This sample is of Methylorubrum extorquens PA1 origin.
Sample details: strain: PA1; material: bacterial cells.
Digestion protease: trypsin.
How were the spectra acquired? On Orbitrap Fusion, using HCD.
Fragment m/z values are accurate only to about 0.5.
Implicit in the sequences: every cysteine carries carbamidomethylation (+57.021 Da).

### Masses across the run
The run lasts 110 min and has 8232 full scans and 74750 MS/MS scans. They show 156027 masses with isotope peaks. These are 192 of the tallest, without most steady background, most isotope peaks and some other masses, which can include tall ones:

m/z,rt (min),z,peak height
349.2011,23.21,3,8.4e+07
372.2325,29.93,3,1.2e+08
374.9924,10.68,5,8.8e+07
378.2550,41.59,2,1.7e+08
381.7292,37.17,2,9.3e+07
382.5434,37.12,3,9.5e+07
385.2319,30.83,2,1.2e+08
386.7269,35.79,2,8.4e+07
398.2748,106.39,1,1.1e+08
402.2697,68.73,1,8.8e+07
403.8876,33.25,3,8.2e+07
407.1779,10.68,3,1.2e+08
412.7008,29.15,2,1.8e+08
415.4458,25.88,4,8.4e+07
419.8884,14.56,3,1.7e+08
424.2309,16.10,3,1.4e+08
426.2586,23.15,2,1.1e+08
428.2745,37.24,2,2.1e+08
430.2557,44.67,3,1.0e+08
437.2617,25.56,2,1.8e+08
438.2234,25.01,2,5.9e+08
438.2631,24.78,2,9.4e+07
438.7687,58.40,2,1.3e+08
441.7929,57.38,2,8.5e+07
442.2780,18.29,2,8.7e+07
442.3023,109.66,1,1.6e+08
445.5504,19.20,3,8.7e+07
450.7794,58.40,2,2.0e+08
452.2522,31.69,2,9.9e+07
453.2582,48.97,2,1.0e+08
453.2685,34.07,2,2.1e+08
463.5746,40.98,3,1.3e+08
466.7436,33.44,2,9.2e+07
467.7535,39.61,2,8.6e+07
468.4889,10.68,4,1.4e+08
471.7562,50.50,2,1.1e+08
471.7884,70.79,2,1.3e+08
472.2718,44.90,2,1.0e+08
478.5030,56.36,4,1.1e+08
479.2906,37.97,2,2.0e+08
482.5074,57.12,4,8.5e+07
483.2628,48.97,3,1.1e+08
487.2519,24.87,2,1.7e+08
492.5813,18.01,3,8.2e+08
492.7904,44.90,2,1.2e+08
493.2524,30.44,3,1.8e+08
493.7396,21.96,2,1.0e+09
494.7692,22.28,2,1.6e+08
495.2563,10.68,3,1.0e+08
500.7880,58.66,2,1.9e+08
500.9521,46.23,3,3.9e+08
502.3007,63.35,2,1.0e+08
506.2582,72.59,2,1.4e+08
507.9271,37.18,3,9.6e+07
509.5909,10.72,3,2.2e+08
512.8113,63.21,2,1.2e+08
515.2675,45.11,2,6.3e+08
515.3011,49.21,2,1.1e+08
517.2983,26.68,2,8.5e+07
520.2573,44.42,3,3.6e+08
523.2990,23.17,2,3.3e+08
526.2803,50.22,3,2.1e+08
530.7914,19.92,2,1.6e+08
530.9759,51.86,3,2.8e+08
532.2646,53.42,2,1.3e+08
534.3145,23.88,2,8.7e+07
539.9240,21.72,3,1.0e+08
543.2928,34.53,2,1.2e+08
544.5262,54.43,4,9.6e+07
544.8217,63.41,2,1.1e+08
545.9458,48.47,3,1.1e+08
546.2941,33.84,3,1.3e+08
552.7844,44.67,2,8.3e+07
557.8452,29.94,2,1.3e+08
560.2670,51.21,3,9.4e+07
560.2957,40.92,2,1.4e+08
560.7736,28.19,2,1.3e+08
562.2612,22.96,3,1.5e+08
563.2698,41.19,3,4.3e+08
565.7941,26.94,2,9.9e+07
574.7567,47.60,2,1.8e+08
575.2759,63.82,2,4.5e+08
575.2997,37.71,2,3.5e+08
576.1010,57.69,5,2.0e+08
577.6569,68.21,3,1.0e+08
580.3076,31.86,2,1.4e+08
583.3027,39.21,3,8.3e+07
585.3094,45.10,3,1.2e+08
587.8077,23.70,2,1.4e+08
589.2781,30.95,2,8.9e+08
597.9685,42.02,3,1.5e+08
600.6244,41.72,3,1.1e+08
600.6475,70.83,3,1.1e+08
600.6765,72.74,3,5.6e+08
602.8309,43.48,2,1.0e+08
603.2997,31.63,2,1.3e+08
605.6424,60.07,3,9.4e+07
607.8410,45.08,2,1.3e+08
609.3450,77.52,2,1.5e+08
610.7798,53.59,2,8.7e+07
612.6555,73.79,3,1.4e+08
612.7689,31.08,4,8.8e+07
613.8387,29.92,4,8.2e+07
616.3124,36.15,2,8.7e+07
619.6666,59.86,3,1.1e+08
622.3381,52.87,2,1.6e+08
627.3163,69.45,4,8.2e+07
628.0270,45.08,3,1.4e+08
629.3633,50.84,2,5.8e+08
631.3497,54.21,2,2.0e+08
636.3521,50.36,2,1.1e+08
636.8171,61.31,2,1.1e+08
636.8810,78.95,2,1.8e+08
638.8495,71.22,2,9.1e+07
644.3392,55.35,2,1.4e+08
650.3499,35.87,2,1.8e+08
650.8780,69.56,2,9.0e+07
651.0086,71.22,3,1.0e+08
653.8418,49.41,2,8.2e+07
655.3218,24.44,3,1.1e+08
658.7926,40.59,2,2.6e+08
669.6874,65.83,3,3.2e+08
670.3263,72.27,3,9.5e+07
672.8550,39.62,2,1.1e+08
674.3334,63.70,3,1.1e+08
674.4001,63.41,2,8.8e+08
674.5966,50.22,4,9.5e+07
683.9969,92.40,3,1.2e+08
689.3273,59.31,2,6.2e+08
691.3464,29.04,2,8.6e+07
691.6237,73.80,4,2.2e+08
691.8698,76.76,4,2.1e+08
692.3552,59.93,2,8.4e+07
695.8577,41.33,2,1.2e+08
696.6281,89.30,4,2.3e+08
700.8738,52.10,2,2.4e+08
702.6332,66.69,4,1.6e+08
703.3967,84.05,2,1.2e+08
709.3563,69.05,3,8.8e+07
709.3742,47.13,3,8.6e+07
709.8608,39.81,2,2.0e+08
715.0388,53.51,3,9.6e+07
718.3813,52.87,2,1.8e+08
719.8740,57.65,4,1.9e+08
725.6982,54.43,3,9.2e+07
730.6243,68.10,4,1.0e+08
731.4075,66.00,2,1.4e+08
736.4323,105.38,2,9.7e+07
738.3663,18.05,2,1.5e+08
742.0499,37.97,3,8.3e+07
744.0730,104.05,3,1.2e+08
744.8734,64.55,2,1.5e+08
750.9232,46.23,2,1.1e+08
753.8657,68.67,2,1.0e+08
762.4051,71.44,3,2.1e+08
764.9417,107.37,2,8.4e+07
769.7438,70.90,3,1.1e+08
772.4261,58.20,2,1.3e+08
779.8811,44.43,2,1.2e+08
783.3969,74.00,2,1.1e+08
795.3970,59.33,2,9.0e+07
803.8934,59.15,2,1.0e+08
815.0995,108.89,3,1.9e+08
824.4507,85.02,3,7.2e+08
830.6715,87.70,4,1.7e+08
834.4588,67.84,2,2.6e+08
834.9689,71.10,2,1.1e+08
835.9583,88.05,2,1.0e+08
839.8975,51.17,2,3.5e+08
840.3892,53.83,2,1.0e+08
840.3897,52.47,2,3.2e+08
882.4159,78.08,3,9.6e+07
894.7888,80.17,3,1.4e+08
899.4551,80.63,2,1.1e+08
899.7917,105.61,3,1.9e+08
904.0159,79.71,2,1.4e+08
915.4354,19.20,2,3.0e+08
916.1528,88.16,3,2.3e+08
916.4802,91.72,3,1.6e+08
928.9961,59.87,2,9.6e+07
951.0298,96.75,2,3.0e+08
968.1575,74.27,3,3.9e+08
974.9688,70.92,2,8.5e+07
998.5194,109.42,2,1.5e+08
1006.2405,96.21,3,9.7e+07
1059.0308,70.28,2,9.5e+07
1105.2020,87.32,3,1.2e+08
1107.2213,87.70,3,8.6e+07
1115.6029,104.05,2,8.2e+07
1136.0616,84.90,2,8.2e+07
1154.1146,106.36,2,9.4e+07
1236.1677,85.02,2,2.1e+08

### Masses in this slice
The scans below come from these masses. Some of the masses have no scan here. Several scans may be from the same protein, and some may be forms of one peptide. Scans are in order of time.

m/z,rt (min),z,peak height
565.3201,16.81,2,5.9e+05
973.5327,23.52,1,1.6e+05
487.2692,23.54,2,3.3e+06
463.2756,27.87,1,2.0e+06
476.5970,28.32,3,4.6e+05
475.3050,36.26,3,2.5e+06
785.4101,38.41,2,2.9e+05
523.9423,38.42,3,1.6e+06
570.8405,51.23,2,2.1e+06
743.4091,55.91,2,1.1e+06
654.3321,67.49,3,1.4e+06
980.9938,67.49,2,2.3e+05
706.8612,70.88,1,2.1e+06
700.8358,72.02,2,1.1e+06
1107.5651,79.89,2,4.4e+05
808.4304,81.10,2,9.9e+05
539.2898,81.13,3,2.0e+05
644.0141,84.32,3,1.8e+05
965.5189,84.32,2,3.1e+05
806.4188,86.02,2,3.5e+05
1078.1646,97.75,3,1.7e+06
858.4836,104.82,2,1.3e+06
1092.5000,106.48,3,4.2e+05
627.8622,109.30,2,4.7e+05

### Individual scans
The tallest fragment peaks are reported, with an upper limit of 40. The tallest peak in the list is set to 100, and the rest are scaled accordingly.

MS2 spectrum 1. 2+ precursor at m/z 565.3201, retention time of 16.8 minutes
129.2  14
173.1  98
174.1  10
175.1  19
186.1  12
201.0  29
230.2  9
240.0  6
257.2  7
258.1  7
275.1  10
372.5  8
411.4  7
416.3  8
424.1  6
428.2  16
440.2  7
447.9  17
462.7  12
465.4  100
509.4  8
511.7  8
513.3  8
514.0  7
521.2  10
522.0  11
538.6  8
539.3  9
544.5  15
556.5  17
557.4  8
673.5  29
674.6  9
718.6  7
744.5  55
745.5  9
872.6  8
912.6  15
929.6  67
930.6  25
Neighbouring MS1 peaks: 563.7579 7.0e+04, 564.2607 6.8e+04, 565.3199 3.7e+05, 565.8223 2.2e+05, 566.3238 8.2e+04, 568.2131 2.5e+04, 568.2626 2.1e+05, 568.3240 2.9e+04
Rank 1: SLGQAEQLKR
Chance of being right: 99%
Source protein: DNA starvation/stationary phase protection protein (KEC54_27210, A0A1P8QMF8, Methylorubrum extorquens)
Fragment ions:
mz,ion
175.1,y1
416.3,y3
544.5,y4
673.5,y5
744.5,y6
872.6,y7
929.6,y8
465.4,y8(2+)
522.0,y9(2+)
201.0,b2
258.1,b3
912.6,y8-NH3
240.0,b3-H2O
440.2,b5-NH3
173.1,a2
230.2,a3
556.5,parent-H2O(2+)
674.6,y5+i
745.5,y6+i
930.6,y8+i

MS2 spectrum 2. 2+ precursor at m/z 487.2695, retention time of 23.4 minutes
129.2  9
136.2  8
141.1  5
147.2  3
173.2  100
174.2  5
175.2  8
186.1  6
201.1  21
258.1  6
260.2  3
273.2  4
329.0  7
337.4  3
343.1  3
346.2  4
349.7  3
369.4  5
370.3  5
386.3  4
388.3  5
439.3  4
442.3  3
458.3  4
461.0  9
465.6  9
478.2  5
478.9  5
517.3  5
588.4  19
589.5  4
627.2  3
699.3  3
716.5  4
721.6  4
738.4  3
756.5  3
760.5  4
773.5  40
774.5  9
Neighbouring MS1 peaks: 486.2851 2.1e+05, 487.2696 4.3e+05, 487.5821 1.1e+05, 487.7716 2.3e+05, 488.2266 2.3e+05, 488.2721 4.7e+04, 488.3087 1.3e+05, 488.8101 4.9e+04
Against scan 1, this peptide measures about 156.10 Da lighter. Recurring here: scan 1's b2 and b3. Shifted by that mass: scan 1's y3 to 260.2 (y2 here), y4 to 388.3 (y3 here), y5 to 517.3 (y4 here), y6 to 588.4 (y5 here), y7 to 716.5 (y6 here).
Rank 1: SLGQAEQLK
Chance of being right: 99%
Source protein: DNA starvation/stationary phase protection protein (KEC54_27210, A0A1P8QMF8, Methylorubrum extorquens)
Fragment ions:
mz,ion
147.2,y1
260.2,y2
388.3,y3
517.3,y4
588.4,y5
716.5,y6
773.5,y7
201.1,b2
258.1,b3
386.3,b4
129.2,y1-H2O
699.3,y6-NH3
756.5,y7-NH3
439.3,b5-H2O
173.2,a2
589.5,y5+i
774.5,y7+i

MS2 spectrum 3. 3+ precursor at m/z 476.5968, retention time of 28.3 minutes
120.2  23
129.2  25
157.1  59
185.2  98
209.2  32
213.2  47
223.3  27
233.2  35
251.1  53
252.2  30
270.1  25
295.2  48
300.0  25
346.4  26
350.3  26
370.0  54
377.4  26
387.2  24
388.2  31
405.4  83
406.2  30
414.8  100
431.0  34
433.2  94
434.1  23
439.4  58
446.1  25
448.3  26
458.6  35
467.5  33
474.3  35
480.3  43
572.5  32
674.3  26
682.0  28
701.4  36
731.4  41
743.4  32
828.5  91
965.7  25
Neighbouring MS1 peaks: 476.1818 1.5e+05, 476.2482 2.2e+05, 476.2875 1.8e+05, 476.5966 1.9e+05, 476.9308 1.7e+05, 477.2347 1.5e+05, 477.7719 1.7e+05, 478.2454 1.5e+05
Rank 1: LVHIHPGAEELGR
Chance of being right: 99%
Source protein: Thiamine pyrophosphate-binding protein (KEC54_26360, A0AAX3WGC1, Methylorubrum extorquens)
Fragment ions:
mz,ion
474.3,y4
674.3,y6
731.4,y7
828.5,y8
414.8,y8(2+)
965.7,y9
213.2,b2
350.3,b3
233.2,b6(3+)
157.1,y1-H2O
223.3,b4-H2O(2+)
185.2,a2

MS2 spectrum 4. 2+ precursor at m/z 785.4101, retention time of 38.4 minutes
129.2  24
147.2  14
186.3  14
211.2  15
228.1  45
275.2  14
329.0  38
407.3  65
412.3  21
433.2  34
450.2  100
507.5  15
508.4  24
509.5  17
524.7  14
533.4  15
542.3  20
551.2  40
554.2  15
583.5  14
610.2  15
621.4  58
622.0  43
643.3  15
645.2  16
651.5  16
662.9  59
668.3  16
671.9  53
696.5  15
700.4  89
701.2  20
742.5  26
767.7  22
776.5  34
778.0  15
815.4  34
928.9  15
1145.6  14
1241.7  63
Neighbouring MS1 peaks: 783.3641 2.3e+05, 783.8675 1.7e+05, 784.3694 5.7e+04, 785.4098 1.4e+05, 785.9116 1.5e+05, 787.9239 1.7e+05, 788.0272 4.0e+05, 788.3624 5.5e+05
Rank 1: LNTPTDLDPNDVKK
Chance of being right: 99%
Source protein: DNA starvation/stationary phase protection protein (KEC54_27210, A0A1P8QMF8, Methylorubrum extorquens)
Fragment ions:
mz,ion
147.2,y1
275.2,y2
700.4,y6
815.4,y7
1241.7,y11
621.4,y11(2+)
671.9,y12(2+)
228.1,b2
329.0,b3
129.2,y1-H2O
211.2,b2-NH3
776.5,parent-H2O(2+)

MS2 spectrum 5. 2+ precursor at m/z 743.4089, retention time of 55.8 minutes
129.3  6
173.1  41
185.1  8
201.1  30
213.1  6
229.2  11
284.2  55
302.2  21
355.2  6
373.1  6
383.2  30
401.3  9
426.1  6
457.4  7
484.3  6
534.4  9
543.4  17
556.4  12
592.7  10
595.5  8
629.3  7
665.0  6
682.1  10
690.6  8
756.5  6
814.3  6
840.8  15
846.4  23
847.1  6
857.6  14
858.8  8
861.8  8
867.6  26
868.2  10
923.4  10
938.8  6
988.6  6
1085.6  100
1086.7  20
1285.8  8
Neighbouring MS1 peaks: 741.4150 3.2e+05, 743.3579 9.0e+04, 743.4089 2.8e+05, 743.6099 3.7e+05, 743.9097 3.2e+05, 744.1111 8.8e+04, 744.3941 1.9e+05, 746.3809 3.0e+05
Rank 1: TVTVPMTTVVANPR
Chance of being right: 99%
Source protein: Polysaccharide export protein (KEC54_19015, A0AAX3WAX0, Methylorubrum extorquens)
Fragment ions:
mz,ion
457.4,y4
556.4,y5
756.5,y7
857.6,y8
988.6,y9
1085.6,y10
543.4,y10(2+)
592.7,y11(2+)
1285.8,y12
201.1,b2
302.2,b3
401.3,b4
629.3,b6
534.4,y10-H2O(2+)
284.2,b3-H2O
383.2,b4-H2O
173.1,a2
1086.7,y10+i

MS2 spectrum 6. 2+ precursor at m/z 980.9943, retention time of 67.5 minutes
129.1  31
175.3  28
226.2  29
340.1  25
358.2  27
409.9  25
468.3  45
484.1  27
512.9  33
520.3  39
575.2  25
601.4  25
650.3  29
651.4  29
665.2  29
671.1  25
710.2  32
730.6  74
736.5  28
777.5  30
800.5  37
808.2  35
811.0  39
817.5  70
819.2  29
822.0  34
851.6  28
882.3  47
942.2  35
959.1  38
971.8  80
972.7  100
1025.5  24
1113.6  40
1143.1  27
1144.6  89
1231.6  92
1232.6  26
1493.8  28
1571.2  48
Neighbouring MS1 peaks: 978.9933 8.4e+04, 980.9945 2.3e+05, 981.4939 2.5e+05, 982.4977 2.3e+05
Rank 1: RVPDNNADYVSPLEMLK
Chance of being right: 99%
Source protein: DNA starvation/stationary phase protection protein (KEC54_27210, A0A1P8QMF8, Methylorubrum extorquens)
Fragment ions:
mz,ion
520.3,y4
730.6,y6
817.5,y7
1493.8,y13
468.3,b4
882.3,b8
1144.6,b10
1231.6,b11
851.6,b15(2+)
800.5,y7-NH3
129.1,a1 or y1-H2O
971.8,parent-H2O(2+)
1232.6,b11+i

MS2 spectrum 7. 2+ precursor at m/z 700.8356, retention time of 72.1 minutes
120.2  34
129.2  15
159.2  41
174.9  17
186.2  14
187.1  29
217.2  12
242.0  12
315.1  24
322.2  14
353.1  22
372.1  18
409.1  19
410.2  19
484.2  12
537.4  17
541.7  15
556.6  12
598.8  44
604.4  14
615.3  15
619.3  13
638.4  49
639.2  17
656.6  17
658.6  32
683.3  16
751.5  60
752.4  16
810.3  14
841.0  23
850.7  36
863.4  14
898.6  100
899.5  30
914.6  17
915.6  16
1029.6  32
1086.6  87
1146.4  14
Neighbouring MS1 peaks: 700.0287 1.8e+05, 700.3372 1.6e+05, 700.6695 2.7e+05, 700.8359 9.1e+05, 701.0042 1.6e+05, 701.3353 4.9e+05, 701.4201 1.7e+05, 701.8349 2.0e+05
Rank 1: DAQGMFLTQSFR
Chance of being right: 99%
Source protein: Polysaccharide export protein (KEC54_19015, A0AAX3WAX0, Methylorubrum extorquens)
Fragment ions:
mz,ion
174.9,y1
322.2,y2
409.1,y3
537.4,y4
638.4,y5
751.5,y6
898.6,y7
1029.6,y8
1086.6,y9
187.1,b2
315.1,b3
372.1,b4
159.2,a2
120.2,imm. F
752.4,y6+i
899.5,y7+i

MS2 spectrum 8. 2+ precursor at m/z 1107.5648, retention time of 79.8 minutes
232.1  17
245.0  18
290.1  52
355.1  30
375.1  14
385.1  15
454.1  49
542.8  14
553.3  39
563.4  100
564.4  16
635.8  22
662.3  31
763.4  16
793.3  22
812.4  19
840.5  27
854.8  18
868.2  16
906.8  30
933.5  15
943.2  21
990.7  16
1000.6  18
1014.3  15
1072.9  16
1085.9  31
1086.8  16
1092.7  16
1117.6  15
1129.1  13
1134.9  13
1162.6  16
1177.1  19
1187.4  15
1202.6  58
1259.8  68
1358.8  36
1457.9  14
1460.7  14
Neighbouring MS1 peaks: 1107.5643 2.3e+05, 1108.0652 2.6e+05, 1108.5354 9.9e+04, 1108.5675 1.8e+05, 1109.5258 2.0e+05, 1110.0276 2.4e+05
Rank 1: SAMIPEQVVGPDGGITVPYAGR
Chance of being right: 99%
Source protein: Polysaccharide export protein (KEC54_19015, A0AAX3WAX0, Methylorubrum extorquens)
Fragment ions:
mz,ion
232.1,y2
563.4,y5
662.3,y6
763.4,y7
933.5,y9
990.7,y10
553.3,y11(2+)
1202.6,y12
1259.8,y13
1358.8,y14
1457.9,y15
793.3,y16(2+)
906.8,y18(2+)
290.1,b3
385.1,b4-H2O
375.1,a4
564.4,y5+i

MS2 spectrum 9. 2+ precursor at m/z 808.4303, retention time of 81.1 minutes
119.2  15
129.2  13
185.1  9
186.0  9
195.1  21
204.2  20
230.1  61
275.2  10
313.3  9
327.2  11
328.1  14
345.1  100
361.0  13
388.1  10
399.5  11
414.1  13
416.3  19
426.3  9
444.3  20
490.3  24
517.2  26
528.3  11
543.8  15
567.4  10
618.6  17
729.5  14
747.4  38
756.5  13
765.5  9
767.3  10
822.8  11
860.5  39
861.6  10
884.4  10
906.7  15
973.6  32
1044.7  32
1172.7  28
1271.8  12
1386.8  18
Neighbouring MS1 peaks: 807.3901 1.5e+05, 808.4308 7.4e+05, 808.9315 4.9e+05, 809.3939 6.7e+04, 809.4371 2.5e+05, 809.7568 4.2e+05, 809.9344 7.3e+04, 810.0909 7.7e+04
Rank 1: TQDVQALIETELAGK
Chance of being right: 99%
Source protein: Polysaccharide export protein (KEC54_19015, A0AAX3WAX0, Methylorubrum extorquens)
Fragment ions:
mz,ion
204.2,y2
275.2,y3
517.2,y5
618.6,y6
747.4,y7
860.5,y8
973.6,y9
1044.7,y10
1172.7,y11
1271.8,y12
1386.8,y13
230.1,b2
345.1,b3
444.3,b4
756.5,b7
129.2,y1-H2O
729.5,y7-H2O
327.2,b3-H2O
328.1,b3-NH3
426.3,b4-H2O
416.3,a4
861.6,y8+i

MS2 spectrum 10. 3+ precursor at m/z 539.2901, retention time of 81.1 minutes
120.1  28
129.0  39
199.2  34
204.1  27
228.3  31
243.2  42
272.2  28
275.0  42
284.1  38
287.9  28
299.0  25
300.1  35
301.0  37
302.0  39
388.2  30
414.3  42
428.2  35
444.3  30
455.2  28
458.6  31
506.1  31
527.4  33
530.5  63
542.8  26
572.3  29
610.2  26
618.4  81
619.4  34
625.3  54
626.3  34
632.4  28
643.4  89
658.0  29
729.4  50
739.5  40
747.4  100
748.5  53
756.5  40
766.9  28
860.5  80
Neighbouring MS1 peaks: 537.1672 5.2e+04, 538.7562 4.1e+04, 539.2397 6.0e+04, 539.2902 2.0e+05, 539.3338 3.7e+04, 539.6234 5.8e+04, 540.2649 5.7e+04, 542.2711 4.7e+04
The same neutral mass as scan 9, at another charge and at about the same time. Recurring here: that scan's b4, b7, y2, y6, y7 and y8.
Rank 1: TQDVQALIETELAGK
Chance of being right: 99%
Source protein: Polysaccharide export protein (KEC54_19015, A0AAX3WAX0, Methylorubrum extorquens)
Fragment ions:
mz,ion
204.1,y2
388.2,y4
618.4,y6
747.4,y7
860.5,y8
444.3,b4
572.3,b5
643.4,b6
756.5,b7
625.3,b6-H2O
619.4,y6+i
748.5,y7+i

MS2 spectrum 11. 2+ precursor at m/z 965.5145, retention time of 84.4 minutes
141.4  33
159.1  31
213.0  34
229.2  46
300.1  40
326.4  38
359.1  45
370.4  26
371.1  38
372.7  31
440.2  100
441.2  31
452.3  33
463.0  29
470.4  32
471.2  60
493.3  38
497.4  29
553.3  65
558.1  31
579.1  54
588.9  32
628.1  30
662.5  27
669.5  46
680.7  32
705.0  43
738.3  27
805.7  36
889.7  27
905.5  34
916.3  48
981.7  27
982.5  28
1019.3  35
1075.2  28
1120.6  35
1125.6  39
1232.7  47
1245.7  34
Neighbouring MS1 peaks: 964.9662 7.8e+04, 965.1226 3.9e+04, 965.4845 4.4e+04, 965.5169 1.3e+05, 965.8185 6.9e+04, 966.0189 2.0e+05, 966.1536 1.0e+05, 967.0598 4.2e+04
Rank 1: LGEVASQTYSLLDIPAPR
Chance of being right: 90%
Source protein: Thiamine pyrophosphate-binding protein (KEC54_26360, A0AAX3WGC1, Methylorubrum extorquens)
Fragment ions:
mz,ion
440.2,y4
553.3,y5
981.7,y9
1245.7,y11
300.1,b3
470.4,b5
452.3,b5-H2O
441.2,y4+i

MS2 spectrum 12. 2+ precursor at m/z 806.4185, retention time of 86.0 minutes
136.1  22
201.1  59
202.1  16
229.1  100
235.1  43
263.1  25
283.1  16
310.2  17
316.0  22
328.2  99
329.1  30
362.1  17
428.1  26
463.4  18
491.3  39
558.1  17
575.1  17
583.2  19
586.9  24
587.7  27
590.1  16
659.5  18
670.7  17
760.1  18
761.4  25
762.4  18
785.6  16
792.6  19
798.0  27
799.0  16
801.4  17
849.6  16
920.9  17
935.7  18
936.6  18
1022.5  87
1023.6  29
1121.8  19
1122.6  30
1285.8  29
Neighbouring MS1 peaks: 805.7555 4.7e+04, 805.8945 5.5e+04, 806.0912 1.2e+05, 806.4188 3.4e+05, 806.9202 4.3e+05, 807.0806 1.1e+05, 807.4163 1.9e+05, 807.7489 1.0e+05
Rank 1: DLVYVSSSPFAELGK
Chance of being right: 90%
Source protein: Polysaccharide export protein (KEC54_19015, A0AAX3WAX0, Methylorubrum extorquens)
Fragment ions:
mz,ion
761.4,y7
1022.5,y10
1121.8,y11
229.1,b2
328.2,b3
491.3,b4
310.2,b3-H2O
201.1,a2
463.4,a4
136.1,imm. Y
1023.6,y10+i

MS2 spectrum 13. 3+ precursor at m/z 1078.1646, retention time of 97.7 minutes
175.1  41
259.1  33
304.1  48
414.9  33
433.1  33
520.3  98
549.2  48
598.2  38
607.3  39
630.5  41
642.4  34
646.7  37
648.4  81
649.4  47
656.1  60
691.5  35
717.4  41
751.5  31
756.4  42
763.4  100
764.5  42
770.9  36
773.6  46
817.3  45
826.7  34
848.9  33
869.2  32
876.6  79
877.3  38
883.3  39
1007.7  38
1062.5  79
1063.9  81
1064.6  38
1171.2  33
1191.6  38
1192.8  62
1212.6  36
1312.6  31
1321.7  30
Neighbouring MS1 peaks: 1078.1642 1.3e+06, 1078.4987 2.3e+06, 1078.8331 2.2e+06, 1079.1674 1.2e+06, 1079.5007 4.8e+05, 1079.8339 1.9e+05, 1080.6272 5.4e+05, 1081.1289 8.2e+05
Rank 1: ELHSVTDEANDVSTTSLLEEWIDQSEER
Chance of being right: 99%
Source protein: DNA starvation/stationary phase protection protein (KEC54_27210, A0A1P8QMF8, Methylorubrum extorquens)
Fragment ions:
mz,ion
175.1,y1
304.1,y2
433.1,y3
520.3,y4
648.4,y5
763.4,y6
876.6,y7
1062.5,y8
1191.6,y9
656.1,b12(2+)
764.5,y6+i

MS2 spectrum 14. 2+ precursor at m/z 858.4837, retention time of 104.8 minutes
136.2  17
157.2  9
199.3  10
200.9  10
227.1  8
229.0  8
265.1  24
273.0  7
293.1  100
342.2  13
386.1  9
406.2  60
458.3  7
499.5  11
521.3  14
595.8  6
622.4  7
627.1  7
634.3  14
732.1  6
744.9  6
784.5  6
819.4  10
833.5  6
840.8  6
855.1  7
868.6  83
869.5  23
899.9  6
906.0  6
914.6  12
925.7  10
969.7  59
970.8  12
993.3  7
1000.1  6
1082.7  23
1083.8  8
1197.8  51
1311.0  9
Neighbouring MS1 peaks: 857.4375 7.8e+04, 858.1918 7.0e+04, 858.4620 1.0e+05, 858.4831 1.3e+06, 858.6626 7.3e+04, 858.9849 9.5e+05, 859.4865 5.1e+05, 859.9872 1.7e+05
Rank 1: YEIIDITPALVEALR
Chance of being right: 99%
Source protein: Polysaccharide export protein (KEC54_19015, A0AAX3WAX0, Methylorubrum extorquens)
Fragment ions:
mz,ion
386.1,y7(2+)
868.6,y8
969.7,y9
1082.7,y10
1197.8,y11
1311.0,y12
293.1,b2
406.2,b3
634.3,b5
157.2,y1-H2O
342.2,y3-NH3
265.1,a2
869.5,y8+i
970.8,y9+i
1083.8,y10+i

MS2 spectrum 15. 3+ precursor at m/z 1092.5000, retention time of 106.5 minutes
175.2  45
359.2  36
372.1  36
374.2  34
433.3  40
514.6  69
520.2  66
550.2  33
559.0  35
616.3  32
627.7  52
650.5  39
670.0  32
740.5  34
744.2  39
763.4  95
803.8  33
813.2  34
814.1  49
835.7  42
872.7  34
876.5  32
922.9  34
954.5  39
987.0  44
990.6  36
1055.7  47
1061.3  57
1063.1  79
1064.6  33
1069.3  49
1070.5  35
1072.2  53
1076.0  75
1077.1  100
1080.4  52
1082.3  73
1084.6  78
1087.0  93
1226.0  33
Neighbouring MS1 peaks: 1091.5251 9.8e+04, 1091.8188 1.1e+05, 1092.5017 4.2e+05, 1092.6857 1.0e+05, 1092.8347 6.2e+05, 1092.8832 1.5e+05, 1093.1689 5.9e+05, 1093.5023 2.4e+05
Rank 1: unassigned

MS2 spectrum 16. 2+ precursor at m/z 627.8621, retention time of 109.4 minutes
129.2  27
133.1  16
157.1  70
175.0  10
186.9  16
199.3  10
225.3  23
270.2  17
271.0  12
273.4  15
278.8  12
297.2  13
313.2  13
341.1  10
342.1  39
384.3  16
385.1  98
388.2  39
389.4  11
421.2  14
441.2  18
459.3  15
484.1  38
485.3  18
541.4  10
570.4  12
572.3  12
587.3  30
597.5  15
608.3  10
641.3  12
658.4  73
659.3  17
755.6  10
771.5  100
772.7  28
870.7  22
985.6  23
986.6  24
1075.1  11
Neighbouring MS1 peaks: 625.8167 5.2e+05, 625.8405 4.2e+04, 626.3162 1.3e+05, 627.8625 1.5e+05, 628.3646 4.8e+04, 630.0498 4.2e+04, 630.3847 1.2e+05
Rank 1: (+43.01)-LLDVIAQAGGVR
Chance of being right: 90%
Source protein: Polysaccharide export protein (KEC54_19015, A0AAX3WAX0, Methylorubrum extorquens)
Fragment ions:
mz,ion
175.0,y1
388.2,y4
459.3,y5
587.3,y6
658.4,y7
771.5,y8
870.7,y9
985.6,y10
157.1,b1
270.2,b2
385.1,b3
484.1,b4
597.5,b5
313.2,y3-H2O
441.2,y5-H2O
641.3,y7-NH3
129.2,a1
389.4,y4+i
659.3,y7+i
772.7,y8+i

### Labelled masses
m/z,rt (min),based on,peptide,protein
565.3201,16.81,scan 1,SLGQAEQLKR,DNA starvation/stationary phase protection protein (A0A1P8QMF8)
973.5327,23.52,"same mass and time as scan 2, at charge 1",SLGQAEQLK,DNA starvation/stationary phase protection protein (A0A1P8QMF8)
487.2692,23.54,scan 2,SLGQAEQLK,DNA starvation/stationary phase protection protein (A0A1P8QMF8)
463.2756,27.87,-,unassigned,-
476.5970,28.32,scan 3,LVHIHPGAEELGR,Thiamine pyrophosphate-binding protein (A0AAX3WGC1)
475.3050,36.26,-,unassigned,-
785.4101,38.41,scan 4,LNTPTDLDPNDVKK,DNA starvation/stationary phase protection protein (A0A1P8QMF8)
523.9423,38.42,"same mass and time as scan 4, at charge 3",LNTPTDLDPNDVKK,DNA starvation/stationary phase protection protein (A0A1P8QMF8)
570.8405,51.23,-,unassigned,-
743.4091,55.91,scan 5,TVTVPMTTVVANPR,Polysaccharide export protein (A0AAX3WAX0)
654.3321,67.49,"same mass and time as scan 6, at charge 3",RVPDNNADYVSPLEMLK,DNA starvation/stationary phase protection protein (A0A1P8QMF8)
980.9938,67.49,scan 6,RVPDNNADYVSPLEMLK,DNA starvation/stationary phase protection protein (A0A1P8QMF8)
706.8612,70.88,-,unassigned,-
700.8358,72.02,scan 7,DAQGMFLTQSFR,Polysaccharide export protein (A0AAX3WAX0)
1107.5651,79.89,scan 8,SAMIPEQVVGPDGGITVPYAGR,Polysaccharide export protein (A0AAX3WAX0)
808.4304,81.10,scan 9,TQDVQALIETELAGK,Polysaccharide export protein (A0AAX3WAX0)
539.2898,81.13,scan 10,TQDVQALIETELAGK,Polysaccharide export protein (A0AAX3WAX0)
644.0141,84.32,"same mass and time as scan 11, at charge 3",LGEVASQTYSLLDIPAPR,Thiamine pyrophosphate-binding protein (A0AAX3WGC1)
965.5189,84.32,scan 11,LGEVASQTYSLLDIPAPR,Thiamine pyrophosphate-binding protein (A0AAX3WGC1)
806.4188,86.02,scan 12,DLVYVSSSPFAELGK,Polysaccharide export protein (A0AAX3WAX0)
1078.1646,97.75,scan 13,ELHSVTDEANDVSTTSLLEEWIDQSEER,DNA starvation/stationary phase protection protein (A0A1P8QMF8)
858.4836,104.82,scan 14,YEIIDITPALVEALR,Polysaccharide export protein (A0AAX3WAX0)
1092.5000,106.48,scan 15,unassigned,-
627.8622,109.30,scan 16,(+43.01)-LLDVIAQAGGVR,Polysaccharide export protein (A0AAX3WAX0)

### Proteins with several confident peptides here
- Scans 1, 2, 4, 6 and 13: 5 peptides of DNA starvation/stationary phase protection protein (KEC54_27210, A0A1P8QMF8, Methylorubrum extorquens). These scans cover residues 13-26, 92-117 and 132-159 of its 175 residues.
- Scans 3 and 11: 2 peptides of Thiamine pyrophosphate-binding protein (KEC54_26360, A0AAX3WGC1, Methylorubrum extorquens). These scans cover residues 288-305 and 308-320 of its 567 residues.
- Scans 5, 7, 8, 9, 10, 12, 14 and 16: 7 peptides of Polysaccharide export protein (KEC54_19015, A0AAX3WAX0, Methylorubrum extorquens). These scans cover residues 46-60, 116-137, 145-159, 198-209, 225-238, 335-346 and 351-365 of its 388 residues.